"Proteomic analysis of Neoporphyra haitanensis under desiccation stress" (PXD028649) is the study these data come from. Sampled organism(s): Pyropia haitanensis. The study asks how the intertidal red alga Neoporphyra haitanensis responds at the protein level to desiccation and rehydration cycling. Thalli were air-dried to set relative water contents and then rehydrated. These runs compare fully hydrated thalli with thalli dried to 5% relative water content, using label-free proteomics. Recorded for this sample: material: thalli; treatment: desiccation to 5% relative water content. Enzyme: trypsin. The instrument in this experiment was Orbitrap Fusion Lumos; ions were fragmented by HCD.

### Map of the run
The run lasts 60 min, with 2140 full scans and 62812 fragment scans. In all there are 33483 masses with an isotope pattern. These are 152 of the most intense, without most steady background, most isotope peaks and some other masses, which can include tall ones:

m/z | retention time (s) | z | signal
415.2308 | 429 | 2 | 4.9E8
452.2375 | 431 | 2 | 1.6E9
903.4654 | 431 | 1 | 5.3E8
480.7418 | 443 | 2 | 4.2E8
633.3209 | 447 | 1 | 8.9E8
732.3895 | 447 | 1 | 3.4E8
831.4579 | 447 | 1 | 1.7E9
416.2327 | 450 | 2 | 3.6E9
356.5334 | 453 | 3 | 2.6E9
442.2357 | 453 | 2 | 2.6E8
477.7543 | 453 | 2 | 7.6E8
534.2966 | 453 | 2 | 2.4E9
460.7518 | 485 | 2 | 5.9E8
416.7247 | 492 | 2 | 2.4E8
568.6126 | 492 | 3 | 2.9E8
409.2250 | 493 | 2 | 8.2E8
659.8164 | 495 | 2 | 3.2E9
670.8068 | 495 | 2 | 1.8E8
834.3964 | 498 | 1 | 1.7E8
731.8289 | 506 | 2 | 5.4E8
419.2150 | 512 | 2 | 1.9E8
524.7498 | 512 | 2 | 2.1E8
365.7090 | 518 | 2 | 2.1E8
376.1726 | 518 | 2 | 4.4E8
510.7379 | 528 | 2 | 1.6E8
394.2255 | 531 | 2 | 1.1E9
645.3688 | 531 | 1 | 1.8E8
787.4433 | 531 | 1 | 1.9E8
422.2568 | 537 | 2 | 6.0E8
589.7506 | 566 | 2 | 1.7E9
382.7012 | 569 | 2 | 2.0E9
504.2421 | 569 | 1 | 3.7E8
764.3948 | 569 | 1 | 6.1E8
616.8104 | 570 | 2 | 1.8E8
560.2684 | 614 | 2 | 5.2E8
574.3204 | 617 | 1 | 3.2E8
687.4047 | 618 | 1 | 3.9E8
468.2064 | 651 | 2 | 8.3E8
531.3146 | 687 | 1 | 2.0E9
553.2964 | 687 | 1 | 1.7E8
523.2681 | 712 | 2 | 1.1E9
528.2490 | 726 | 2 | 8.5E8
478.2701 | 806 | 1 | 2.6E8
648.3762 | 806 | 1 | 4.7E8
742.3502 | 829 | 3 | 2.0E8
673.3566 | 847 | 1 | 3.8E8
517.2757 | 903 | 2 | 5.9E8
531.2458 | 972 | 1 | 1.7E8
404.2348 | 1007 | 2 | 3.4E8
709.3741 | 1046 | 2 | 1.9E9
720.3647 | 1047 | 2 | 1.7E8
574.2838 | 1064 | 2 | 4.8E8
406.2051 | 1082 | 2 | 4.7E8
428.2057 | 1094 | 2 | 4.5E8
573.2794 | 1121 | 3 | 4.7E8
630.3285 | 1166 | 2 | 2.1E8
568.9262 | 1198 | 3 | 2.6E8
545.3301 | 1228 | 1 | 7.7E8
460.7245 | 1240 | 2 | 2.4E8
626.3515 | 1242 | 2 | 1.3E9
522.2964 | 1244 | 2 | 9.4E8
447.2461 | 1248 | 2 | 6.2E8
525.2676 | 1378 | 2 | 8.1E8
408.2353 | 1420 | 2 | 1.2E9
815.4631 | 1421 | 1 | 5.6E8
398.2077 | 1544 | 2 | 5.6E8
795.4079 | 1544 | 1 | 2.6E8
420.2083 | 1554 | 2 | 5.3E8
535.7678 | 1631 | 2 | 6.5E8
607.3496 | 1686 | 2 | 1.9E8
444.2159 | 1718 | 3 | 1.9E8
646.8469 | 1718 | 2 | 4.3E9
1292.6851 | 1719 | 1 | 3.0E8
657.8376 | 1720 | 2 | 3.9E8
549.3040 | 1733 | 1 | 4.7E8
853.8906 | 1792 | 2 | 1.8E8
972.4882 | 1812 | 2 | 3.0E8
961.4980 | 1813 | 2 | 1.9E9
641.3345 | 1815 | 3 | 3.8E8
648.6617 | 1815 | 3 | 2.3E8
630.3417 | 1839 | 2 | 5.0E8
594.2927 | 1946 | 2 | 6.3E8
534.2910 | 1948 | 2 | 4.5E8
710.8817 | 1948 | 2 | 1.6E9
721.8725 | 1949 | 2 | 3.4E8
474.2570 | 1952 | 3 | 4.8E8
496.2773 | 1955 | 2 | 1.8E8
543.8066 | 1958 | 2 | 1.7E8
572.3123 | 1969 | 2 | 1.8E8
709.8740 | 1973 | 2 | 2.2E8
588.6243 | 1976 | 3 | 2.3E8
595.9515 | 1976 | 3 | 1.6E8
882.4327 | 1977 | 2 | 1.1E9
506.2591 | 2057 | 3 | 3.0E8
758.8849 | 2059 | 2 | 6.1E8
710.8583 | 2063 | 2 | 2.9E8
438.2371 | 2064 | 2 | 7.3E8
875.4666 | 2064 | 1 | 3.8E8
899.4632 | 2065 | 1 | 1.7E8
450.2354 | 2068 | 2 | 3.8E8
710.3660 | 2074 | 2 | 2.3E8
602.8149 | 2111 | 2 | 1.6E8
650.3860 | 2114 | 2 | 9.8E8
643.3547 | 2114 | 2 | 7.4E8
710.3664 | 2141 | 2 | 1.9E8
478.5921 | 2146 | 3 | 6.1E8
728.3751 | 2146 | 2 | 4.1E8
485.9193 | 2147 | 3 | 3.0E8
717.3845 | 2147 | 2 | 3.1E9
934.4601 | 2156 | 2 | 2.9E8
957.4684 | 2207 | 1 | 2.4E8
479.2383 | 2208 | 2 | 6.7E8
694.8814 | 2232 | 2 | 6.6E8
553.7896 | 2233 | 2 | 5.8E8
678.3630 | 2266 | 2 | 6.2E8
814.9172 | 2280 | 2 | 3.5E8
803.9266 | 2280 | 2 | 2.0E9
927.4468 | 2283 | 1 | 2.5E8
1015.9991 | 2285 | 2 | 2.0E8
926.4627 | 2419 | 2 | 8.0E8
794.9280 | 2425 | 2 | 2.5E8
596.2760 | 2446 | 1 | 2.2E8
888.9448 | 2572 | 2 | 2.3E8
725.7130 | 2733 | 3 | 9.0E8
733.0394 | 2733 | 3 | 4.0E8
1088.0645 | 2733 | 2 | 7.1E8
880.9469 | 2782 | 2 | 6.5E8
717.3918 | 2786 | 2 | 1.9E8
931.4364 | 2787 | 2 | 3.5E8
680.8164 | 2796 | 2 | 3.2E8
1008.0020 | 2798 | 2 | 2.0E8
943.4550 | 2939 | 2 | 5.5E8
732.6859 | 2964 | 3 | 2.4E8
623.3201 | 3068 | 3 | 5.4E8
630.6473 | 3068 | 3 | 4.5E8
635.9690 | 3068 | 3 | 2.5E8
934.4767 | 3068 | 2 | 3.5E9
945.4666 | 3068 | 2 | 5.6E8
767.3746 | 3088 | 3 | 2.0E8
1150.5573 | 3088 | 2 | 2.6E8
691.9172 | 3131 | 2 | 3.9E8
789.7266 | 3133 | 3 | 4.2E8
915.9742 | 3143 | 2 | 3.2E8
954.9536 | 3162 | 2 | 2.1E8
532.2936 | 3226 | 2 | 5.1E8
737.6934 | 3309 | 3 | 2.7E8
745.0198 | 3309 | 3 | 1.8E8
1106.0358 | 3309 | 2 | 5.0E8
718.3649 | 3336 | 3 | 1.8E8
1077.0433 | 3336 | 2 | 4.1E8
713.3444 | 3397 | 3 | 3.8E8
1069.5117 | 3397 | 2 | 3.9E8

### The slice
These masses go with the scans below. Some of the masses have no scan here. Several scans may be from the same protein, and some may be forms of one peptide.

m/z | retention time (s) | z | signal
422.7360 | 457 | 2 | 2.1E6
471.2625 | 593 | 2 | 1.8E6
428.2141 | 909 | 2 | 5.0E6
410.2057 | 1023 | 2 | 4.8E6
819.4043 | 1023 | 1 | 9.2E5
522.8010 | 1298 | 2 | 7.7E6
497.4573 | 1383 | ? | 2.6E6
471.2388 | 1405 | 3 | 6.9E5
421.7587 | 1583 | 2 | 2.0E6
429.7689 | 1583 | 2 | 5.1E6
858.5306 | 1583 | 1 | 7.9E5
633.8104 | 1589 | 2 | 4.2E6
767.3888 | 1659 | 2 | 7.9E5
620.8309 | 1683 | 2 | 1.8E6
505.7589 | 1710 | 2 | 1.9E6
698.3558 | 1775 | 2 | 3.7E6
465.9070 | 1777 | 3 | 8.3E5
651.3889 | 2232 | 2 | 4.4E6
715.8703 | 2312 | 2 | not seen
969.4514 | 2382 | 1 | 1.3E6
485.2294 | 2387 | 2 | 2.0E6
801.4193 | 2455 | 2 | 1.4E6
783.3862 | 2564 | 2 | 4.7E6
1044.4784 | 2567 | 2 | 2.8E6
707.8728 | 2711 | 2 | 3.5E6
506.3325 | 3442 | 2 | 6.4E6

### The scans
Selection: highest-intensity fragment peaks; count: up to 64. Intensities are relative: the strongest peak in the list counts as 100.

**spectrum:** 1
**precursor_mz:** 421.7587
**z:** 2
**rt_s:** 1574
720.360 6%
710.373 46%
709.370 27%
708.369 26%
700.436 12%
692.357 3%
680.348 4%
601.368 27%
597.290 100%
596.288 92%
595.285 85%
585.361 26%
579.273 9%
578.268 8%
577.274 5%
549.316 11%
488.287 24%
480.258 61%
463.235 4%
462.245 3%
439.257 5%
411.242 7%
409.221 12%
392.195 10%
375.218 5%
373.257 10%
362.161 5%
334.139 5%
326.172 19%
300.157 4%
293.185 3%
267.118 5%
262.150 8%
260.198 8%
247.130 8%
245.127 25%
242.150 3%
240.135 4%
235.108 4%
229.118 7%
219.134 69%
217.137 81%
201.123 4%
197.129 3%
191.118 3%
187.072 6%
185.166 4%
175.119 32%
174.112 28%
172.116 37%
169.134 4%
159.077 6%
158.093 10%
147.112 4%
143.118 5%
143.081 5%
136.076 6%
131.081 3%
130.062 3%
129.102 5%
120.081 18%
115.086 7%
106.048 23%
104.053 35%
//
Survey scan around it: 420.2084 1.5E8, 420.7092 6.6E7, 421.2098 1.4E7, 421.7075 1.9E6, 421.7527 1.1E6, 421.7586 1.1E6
Likeliest peptide: AAVLN(+0.98)VVR
Match confidence: 75%
Alternatives: something unlisted - 25%
Protein: Uncharacterized protein (I4F81_012513, A0ACC3CJB6, Pyropia yezoensis), if the peptide is right
Labelled peaks: 115.086: a2, 143.081: b2, 158.093: y1-NH3, 175.119: y1, 242.150: b3, 373.257: y3, 488.287: y4, 601.368: y5, 700.436: y6

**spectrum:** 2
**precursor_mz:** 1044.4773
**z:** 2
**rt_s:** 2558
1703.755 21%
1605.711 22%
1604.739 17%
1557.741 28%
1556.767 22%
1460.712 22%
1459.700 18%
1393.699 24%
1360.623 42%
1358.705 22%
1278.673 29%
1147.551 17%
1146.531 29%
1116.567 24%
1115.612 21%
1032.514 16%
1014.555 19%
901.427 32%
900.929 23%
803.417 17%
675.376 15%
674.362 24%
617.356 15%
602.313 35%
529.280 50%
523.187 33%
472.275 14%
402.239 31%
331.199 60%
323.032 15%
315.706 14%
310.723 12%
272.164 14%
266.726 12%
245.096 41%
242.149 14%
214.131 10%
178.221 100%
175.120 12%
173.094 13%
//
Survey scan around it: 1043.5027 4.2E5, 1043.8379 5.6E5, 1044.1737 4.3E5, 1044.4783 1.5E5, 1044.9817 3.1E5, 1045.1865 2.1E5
Likeliest peptide: no peptide assigned

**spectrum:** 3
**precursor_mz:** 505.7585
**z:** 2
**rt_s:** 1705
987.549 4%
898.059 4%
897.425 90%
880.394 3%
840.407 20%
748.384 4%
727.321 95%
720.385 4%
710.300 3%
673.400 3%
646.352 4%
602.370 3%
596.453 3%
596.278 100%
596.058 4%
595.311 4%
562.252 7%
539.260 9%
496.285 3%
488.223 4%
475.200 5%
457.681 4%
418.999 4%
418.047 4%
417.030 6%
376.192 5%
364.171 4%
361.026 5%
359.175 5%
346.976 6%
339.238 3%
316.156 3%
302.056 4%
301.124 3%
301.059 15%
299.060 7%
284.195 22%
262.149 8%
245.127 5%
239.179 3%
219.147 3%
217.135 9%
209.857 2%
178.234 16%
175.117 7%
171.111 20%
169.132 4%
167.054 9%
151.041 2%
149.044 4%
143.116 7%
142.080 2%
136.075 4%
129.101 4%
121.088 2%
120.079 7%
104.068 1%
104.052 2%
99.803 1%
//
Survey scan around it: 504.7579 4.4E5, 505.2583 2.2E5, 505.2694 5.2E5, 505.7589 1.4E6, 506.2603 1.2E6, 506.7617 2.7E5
Likeliest peptide: IGLMGYNSR
Match confidence: 99%
Protein: Uncharacterized protein (I4F81_007035, A0ACC3C3F5, Pyropia yezoensis)
Labelled peaks: 104.052: immonium M, 136.075: immonium Y, 143.116: a2, 171.111: b2, 175.117: y1, 245.127: y2-NH3, 262.149: y2, 284.195: b3, 359.175: int(GLMG), 376.192: y3, 539.260: y4, 596.278: y5, 710.300: y6-NH3, 727.321: y6, 840.407: y7, 880.394: y8-NH3, 897.425: y8

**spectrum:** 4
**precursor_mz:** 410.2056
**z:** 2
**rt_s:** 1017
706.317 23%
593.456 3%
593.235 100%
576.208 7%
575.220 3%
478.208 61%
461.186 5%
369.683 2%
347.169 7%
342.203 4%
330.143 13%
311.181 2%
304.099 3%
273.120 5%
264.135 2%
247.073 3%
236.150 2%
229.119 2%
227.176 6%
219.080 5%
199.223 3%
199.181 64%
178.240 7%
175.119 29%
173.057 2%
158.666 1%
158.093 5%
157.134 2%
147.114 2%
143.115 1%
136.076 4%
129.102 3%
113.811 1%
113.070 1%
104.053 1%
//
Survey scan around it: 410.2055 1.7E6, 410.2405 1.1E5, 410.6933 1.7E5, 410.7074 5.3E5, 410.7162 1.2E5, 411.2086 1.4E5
Likeliest peptide: LIDMGDR
Match confidence: 99%
Protein: Uncharacterized protein (I4F81_007035, A0ACC3C3F5, Pyropia yezoensis)
Labelled peaks: 104.053: immonium M, 158.093: y1-NH3, 173.057: int(GD), 175.119: y1, 199.181: a2, 219.080: int(DM-CO), 227.176: b2, 229.119: int(ID), 247.073: int(DM), 273.120: y2-NH3, 304.099: int(DMG), 330.143: y3-NH3, 342.203: b3, 347.169: y3, 461.186: y4-NH3, 478.208: y4, 575.220: y5-H2O, 576.208: y5-NH3, 593.235: y5, 706.317: y6

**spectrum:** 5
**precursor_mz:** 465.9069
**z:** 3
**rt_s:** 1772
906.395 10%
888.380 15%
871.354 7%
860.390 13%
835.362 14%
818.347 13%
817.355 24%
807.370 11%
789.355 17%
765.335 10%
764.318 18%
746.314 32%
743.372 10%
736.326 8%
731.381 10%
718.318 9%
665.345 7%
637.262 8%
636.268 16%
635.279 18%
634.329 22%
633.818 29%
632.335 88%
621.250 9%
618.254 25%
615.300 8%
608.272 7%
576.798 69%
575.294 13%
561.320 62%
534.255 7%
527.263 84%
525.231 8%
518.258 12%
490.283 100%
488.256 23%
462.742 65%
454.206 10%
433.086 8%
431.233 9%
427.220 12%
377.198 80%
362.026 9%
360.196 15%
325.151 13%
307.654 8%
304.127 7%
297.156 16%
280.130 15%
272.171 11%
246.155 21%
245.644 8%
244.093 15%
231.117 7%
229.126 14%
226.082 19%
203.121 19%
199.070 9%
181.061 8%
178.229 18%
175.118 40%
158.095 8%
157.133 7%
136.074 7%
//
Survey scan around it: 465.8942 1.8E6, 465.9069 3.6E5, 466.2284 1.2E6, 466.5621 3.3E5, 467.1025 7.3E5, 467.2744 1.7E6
Likeliest peptide: MVASYLVGSGAGGAR
Match confidence: 99%
Protein: Uncharacterized protein (I4F81_007035, A0ACC3C3F5, Pyropia yezoensis)
Labelled peaks: 136.074: immonium Y, 158.095: y1-NH3, 175.118: y1, 203.121: a2, 229.126: y2-NH3, 231.117: b2, 246.155: y2, 307.654: y8-H2O++, 360.196: y4, 431.233: y5, 488.256: y6, 575.294: y7, 665.345: b6, 731.381: y9

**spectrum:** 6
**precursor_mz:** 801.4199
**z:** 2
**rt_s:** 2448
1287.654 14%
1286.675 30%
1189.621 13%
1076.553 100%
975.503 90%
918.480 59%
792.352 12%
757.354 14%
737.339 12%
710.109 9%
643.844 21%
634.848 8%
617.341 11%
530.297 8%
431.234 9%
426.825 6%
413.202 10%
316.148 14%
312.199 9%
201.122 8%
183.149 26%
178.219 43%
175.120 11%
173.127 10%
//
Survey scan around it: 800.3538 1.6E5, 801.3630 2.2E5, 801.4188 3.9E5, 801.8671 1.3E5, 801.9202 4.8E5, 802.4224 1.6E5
Likeliest peptide: SLDPITGPGFSVAGQR
Match confidence: 99%
Protein: Uncharacterized protein (I4F81_006760, A0ACC3C1Y9, Pyropia yezoensis)
Labelled peaks: 173.127: a2, 175.120: y1, 201.122: b2, 316.148: b3, 413.202: b4, 431.234: y4, 530.297: y5, 617.341: y6, 634.848: y13-H2O++, 643.844: y13++, 918.480: y9, 975.503: y10, 1076.553: y11, 1189.621: y12, 1286.675: y13

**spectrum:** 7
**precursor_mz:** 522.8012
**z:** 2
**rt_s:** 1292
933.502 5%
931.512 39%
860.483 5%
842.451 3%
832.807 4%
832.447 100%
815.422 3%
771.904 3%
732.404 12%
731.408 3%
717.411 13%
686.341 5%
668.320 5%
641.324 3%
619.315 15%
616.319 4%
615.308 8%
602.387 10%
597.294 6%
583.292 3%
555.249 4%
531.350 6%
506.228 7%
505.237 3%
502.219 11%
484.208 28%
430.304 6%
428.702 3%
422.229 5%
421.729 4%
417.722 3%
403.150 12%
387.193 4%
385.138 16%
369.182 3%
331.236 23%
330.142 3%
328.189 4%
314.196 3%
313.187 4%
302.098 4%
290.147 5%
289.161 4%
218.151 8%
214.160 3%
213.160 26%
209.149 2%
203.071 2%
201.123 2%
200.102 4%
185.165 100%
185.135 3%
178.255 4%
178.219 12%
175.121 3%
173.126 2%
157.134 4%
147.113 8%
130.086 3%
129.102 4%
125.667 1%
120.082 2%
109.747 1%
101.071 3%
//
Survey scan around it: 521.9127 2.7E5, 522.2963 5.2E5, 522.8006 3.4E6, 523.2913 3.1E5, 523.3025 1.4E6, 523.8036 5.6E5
Likeliest peptide: IVDDATVLAK
Match confidence: 99%
Protein: Uncharacterized protein (I4F81_003864, A0ACC3BTS2, Pyropia yezoensis)
Labelled peaks: 129.102: y1-H2O, 130.086: y1-NH3, 147.113: y1, 185.165: a2, 201.123: y2-NH3, 213.160: b2, 218.151: y2, 302.098: int(DDA), 328.189: b3, 331.236: y3, 403.150: int(DDAT), 430.304: y4, 531.350: y5, 597.294: b6-H2O, 602.387: y6, 615.308: b6, 717.411: y7, 815.422: y8-NH3, 832.447: y8, 931.512: y9

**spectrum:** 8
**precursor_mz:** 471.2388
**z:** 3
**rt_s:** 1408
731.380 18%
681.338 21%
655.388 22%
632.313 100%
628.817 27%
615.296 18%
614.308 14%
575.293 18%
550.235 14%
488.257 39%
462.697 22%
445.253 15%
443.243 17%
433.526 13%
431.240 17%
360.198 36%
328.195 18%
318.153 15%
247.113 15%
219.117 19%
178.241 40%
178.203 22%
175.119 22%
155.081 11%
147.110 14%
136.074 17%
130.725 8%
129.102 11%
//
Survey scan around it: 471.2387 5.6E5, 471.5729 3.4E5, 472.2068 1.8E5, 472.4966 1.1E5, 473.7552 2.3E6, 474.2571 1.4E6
Relative to scan 5, this peptide measures about 16.00 Da heavier. The peaks in common include scan 5's y1, y4, y5, y6, y7 and y9. Shifted by that mass: that scan's b2 to 247.113, b6 to 681.338.
Likeliest peptide: M(+15.99)VASYLVGSGAGGAR
Match confidence: 99%
Protein: Uncharacterized protein (I4F81_007035, A0ACC3C3F5, Pyropia yezoensis)
Labelled peaks: 136.074: immonium Y, 175.119: y1, 219.117: a2, 247.113: b2, 318.153: b3, 360.198: y4, 431.240: y5, 488.257: y6, 550.235: b5-H2O, 575.293: y7, 614.308: y8-H2O, 615.296: y8-NH3, 632.313: y8, 681.338: b6, 731.380: y9

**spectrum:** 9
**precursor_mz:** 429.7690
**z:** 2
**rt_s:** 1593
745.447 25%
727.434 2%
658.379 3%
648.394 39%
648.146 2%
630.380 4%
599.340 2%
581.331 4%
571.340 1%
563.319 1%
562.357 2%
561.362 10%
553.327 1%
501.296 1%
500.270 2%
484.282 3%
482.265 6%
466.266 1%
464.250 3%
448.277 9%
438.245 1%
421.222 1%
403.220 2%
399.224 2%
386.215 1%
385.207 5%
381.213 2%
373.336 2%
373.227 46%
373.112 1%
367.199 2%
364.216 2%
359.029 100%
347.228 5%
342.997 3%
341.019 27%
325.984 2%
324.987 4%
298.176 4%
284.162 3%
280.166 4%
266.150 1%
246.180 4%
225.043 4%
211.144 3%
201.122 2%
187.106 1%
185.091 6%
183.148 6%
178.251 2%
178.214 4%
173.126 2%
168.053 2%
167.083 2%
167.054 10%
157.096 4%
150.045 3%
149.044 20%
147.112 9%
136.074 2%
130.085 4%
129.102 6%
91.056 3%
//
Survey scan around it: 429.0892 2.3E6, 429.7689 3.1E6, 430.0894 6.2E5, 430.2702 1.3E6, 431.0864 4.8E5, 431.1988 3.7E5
Likeliest peptide: LPSLTTVK
Match confidence: 99%
Protein: Uncharacterized protein (I4F81_007035, A0ACC3C3F5, Pyropia yezoensis)
Labelled peaks: 129.102: y1-H2O, 130.085: y1-NH3, 147.112: y1, 157.096: int(PS-CO), 167.083: int(PS-H2O), 183.148: a2, 185.091: int(PS), 201.122: int(SL), 211.144: b2, 246.180: y2, 280.166: b3-H2O, 298.176: b3, 347.228: y3, 373.227: y7++, 399.224: int(PSLT), 403.220: int(SLTT), 448.277: y4, 500.270: int(PSLTT), 561.362: y5, 599.340: int(PSLTTV), 630.380: y6-H2O, 648.394: y6, 727.434: y7-H2O, 745.447: y7

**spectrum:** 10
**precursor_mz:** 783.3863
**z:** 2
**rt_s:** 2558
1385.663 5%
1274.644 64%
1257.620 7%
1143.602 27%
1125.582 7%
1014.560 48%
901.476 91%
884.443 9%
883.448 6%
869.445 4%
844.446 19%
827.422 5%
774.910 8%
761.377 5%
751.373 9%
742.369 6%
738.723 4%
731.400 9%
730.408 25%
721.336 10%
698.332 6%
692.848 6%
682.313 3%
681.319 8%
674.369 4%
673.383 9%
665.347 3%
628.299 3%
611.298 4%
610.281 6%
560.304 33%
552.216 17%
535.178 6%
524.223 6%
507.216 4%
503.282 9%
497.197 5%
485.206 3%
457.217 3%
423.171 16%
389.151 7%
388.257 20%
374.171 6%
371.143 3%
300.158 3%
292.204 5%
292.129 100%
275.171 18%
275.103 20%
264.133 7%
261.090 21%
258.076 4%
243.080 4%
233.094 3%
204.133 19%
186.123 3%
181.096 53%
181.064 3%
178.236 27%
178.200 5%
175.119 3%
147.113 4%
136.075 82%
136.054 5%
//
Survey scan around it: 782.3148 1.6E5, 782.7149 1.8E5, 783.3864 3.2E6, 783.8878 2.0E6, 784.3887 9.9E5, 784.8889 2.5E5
Likeliest peptide: YQMEIGNGLGDLAGK
Match confidence: 99%
Protein: Uncharacterized protein (I4F81_007035, A0ACC3C3F5, Pyropia yezoensis)
Labelled peaks: 136.075: immonium Y, 147.113: y1, 186.123: y2-H2O, 204.133: y2, 233.094: int(ME-CO), 243.080: int(ME-H2O), 261.090: int(ME), 264.133: a2, 275.103: b2-NH3, 275.171: y3, 292.129: b2, 300.158: int(EIG), 388.257: y4, 389.151: int(QME), 423.171: b3, 503.282: y5, 552.216: b4, 560.304: y6, 673.383: y7, 692.848: y14-H2O++, 730.408: y8, 827.422: y9-NH3, 844.446: y9, 884.443: y10-NH3, 901.476: y10, 1014.560: y11, 1125.582: y12-H2O, 1143.602: y12, 1257.620: y13-NH3, 1274.644: y13, 1385.663: y14-NH3

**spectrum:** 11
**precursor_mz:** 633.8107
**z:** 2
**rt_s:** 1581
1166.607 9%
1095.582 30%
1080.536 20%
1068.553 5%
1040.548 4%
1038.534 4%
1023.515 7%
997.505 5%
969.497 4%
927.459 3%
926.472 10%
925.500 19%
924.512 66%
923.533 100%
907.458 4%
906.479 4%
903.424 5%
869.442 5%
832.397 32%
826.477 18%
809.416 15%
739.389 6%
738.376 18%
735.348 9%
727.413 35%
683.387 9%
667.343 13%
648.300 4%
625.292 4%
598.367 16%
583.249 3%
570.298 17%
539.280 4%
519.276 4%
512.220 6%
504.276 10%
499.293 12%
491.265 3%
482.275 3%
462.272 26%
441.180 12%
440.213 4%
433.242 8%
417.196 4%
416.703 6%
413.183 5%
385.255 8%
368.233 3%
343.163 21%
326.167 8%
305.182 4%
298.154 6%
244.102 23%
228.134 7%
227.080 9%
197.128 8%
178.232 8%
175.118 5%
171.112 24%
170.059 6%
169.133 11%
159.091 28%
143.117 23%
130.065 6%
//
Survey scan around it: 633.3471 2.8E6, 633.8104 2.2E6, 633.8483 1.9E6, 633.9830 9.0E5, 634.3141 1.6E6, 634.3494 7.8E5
Likeliest peptide: WGVDAAYAGTQK
Match confidence: 99%
Protein: Uncharacterized protein (I4F81_007035, A0ACC3C3F5, Pyropia yezoensis)
Labelled peaks: 159.091: immonium W, 433.242: y4, 504.276: y5, 625.292: precursor-NH3++, 667.343: y6, 738.376: y7, 809.416: y8, 1023.515: y10, 1080.536: y11
Probably mixed in: RVENAIADGAAPSEAWSR (3+, m/z 633.98): 175.118: y1, 570.298: b5, 683.387: b6, 735.348: y6, 832.397: y7, 926.472: b9, 997.505: b10, 1068.553: b11

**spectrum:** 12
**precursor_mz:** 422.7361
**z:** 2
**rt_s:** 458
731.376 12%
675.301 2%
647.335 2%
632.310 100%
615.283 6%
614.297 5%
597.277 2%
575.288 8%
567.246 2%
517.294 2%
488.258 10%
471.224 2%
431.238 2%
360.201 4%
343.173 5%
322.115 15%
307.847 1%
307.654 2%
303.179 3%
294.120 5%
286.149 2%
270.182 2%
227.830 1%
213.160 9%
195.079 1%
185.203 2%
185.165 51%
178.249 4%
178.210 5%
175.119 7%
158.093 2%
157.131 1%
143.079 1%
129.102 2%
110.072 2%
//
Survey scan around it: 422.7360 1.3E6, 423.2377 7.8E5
Against scan 5, this peptide measures about 551.24 Da lighter. Shared peaks include that scan's y1, y4, y5, y6, y7 and y9.
Likeliest peptide: LVGSGAGGAR
Match confidence: 99%
Protein: Uncharacterized protein (I4F81_007035, A0ACC3C3F5, Pyropia yezoensis)
Labelled peaks: 158.093: y1-NH3, 175.119: y1, 185.165: a2, 213.160: b2, 270.182: b3, 286.149: y3-NH3, 303.179: y3, 307.654: y8-H2O++, 343.173: y4-NH3, 360.201: y4, 431.238: y5, 471.224: y6-NH3, 488.258: y6, 575.288: y7, 614.297: y8-H2O, 615.283: y8-NH3, 632.310: y8, 731.376: y9

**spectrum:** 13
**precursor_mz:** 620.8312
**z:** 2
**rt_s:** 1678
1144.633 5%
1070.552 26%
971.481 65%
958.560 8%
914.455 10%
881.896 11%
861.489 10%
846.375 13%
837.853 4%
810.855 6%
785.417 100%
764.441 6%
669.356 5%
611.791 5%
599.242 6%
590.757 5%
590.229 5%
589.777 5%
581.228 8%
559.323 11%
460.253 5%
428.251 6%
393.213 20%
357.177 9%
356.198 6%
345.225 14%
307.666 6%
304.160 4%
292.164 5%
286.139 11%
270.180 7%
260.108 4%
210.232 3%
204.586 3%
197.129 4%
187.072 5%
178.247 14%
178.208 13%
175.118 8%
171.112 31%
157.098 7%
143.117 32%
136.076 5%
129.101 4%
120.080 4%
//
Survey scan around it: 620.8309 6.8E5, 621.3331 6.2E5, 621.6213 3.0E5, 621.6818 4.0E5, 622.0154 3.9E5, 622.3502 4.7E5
Likeliest peptide: AVVGEPEVDLGR
Match confidence: 99%
Protein: Uncharacterized protein (I4F81_004344, A0ACC3BV15, Pyropia yezoensis)
Labelled peaks: 129.101: int(VG-CO), 143.117: a2, 157.098: int(VG), 171.112: b2, 175.118: y1, 187.072: int(GE), 270.180: b3, 286.139: int(VGE), 345.225: y3, 393.213: y7++, 460.253: y4, 559.323: y5, 785.417: y7, 914.455: y8, 971.481: y9, 1070.552: y10

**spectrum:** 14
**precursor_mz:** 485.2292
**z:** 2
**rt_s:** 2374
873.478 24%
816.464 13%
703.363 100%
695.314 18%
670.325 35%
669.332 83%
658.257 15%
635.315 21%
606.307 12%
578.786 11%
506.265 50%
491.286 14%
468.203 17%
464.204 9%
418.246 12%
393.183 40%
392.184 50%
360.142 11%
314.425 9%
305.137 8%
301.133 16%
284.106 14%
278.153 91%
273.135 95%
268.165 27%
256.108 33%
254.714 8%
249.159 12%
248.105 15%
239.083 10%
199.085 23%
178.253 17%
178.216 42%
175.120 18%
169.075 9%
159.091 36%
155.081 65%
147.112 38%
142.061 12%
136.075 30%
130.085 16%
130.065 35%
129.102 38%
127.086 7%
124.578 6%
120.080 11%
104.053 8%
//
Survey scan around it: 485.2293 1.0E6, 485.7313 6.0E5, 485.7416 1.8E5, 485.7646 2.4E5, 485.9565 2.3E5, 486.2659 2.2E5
Likeliest peptide: NWYLDMK
Match confidence: 98%
Protein: Uncharacterized protein (I4F81_007035, A0ACC3C3F5, Pyropia yezoensis)
Labelled peaks: 104.053: immonium M, 129.102: y1-H2O, 130.085: y1-NH3, 136.075: immonium Y, 147.112: y1, 159.091: immonium W, 273.135: a2, 278.153: y2, 284.106: b2-NH3, 301.133: b2, 392.184: int(YLD), 393.183: y3, 506.265: y4, 669.332: y5

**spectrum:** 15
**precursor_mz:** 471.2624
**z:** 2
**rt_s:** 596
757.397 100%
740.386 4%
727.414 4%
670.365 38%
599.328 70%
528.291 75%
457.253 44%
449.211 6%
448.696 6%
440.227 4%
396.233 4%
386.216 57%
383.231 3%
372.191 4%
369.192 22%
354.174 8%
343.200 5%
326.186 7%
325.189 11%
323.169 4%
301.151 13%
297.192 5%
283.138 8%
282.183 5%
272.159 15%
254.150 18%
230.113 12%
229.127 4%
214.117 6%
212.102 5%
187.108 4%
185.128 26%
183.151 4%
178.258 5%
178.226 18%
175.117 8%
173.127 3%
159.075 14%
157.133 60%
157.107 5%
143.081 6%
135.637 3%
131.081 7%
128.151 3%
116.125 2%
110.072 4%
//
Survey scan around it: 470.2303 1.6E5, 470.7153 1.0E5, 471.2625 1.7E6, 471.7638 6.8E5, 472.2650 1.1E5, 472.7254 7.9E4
Likeliest peptide: AAVTAAGGAPR
Match confidence: 99%
Protein: Uncharacterized protein (I4F81_000030, A0ACC3BI40, Pyropia yezoensis)
Labelled peaks: 143.081: b2, 175.117: y1, 229.127: y5++, 254.150: int(AVT-H2O), 272.159: int(AVT), 301.151: int(TAAG), 325.189: b4-H2O, 326.186: y3-NH3, 343.200: b4, 440.227: y5-NH3, 457.253: y5, 528.291: y6, 599.328: y7, 670.365: b9

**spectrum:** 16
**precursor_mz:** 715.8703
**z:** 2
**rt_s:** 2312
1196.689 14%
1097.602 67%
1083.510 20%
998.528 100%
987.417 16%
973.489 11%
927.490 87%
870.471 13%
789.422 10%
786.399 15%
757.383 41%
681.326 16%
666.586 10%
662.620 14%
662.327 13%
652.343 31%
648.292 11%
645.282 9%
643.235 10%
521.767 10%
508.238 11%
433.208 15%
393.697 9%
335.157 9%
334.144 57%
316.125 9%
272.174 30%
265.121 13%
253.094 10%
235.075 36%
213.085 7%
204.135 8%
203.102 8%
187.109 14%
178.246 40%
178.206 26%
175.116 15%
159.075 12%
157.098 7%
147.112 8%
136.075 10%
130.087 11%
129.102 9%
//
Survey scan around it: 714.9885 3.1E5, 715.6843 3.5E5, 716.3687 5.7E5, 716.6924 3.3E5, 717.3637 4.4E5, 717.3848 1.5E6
Likeliest peptide: unidentified

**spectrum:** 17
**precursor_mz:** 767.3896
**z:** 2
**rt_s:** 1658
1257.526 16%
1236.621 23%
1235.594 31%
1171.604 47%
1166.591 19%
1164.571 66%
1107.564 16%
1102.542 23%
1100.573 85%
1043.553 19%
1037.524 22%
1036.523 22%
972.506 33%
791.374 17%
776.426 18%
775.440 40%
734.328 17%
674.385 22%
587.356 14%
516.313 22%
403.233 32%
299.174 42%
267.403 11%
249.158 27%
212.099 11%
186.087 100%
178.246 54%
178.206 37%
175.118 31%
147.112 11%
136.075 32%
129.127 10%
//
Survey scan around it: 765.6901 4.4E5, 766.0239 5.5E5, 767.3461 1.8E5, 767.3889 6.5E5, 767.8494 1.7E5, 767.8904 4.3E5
Likeliest peptide: no reliable match

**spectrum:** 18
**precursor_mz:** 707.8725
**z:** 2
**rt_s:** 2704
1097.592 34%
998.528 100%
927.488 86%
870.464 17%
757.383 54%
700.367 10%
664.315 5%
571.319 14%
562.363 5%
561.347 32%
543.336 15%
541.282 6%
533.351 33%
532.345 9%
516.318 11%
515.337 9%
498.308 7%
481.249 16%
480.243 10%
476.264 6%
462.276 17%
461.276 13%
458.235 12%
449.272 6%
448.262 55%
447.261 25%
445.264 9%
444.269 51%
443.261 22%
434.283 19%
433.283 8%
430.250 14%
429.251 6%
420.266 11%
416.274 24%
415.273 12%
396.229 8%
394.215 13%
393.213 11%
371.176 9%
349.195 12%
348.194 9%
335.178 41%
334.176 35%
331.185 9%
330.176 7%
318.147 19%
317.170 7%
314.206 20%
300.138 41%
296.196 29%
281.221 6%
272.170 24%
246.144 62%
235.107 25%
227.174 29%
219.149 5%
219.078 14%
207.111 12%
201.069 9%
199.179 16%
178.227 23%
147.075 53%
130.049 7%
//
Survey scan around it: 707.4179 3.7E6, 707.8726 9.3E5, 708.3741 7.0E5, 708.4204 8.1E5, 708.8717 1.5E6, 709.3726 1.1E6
Likeliest peptide: not identified

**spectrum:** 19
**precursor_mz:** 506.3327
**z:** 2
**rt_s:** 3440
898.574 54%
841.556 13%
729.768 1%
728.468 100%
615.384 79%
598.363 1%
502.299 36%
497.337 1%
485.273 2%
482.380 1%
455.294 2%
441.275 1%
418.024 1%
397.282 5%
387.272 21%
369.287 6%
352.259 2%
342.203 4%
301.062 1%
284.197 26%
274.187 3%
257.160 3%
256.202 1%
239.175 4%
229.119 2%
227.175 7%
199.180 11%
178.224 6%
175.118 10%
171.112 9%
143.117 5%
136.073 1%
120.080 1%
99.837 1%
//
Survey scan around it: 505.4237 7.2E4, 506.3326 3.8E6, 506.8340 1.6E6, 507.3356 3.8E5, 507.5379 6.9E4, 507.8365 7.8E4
Likeliest peptide: LGILLDLVR
Match confidence: 99%
Protein: Uncharacterized protein (I4F81_012513, A0ACC3CJB6, Pyropia yezoensis)
Labelled peaks: 143.117: a2, 171.112: b2, 175.118: y1, 199.180: int(IL-CO), 227.175: int(IL), 229.119: int(LD), 256.202: a3, 257.160: y2-NH3, 274.187: y2, 284.197: b3, 342.203: int(LLD), 369.287: a4, 387.272: y3, 397.282: b4, 441.275: y8-NH3++, 485.273: y4-NH3, 502.299: y4, 598.363: y5-NH3, 615.384: y5, 728.468: y6, 841.556: y7, 898.574: y8

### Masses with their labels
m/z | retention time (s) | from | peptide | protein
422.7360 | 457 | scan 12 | LVGSGAGGAR | Uncharacterized protein (A0ACC3C3F5)
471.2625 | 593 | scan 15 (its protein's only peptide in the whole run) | AAVTAAGGAPR | Uncharacterized protein (A0ACC3BI40) (rests on one peptide)
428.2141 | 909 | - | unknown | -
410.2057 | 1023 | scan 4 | LIDMGDR | Uncharacterized protein (A0ACC3C3F5)
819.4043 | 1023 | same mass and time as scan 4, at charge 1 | LIDMGDR | Uncharacterized protein (A0ACC3C3F5)
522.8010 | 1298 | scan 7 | IVDDATVLAK | Uncharacterized protein (A0ACC3BTS2)
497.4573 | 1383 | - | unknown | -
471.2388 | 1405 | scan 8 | M(+15.99)VASYLVGSGAGGAR | Uncharacterized protein (A0ACC3C3F5)
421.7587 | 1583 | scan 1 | AAVLN(+0.98)VVR (uncertain) | Uncharacterized protein (A0ACC3CJB6), if the peptide is right
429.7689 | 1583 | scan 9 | LPSLTTVK | Uncharacterized protein (A0ACC3C3F5)
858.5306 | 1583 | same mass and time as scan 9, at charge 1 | LPSLTTVK | Uncharacterized protein (A0ACC3C3F5)
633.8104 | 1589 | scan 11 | WGVDAAYAGTQK | Uncharacterized protein (A0ACC3C3F5)
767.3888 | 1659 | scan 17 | unknown | -
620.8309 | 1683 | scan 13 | AVVGEPEVDLGR | Uncharacterized protein (A0ACC3BV15)
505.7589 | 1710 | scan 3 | IGLMGYNSR | Uncharacterized protein (A0ACC3C3F5)
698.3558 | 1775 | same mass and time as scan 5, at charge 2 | MVASYLVGSGAGGAR | Uncharacterized protein (A0ACC3C3F5)
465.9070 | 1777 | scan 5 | MVASYLVGSGAGGAR | Uncharacterized protein (A0ACC3C3F5)
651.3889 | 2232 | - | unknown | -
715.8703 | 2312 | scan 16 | unknown | -
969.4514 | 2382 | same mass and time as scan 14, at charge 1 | NWYLDMK | Uncharacterized protein (A0ACC3C3F5)
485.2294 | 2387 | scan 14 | NWYLDMK | Uncharacterized protein (A0ACC3C3F5)
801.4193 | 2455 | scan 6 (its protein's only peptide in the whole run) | SLDPITGPGFSVAGQR | Uncharacterized protein (A0ACC3C1Y9) (rests on one peptide)
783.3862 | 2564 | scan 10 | YQMEIGNGLGDLAGK | Uncharacterized protein (A0ACC3C3F5)
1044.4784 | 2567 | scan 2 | unknown | -
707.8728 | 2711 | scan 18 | unknown | -
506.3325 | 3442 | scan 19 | LGILLDLVR | Uncharacterized protein (A0ACC3CJB6)

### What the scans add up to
- Scans 3, 4, 5, 8, 9, 10, 11, 12 and 14: 8 peptides of Uncharacterized protein (I4F81_007035, A0ACC3C3F5, Pyropia yezoensis). These scans cover residues 122-128, 208-219, 249-270, 329-336, 354-368 and 372-380 of its 405 residues.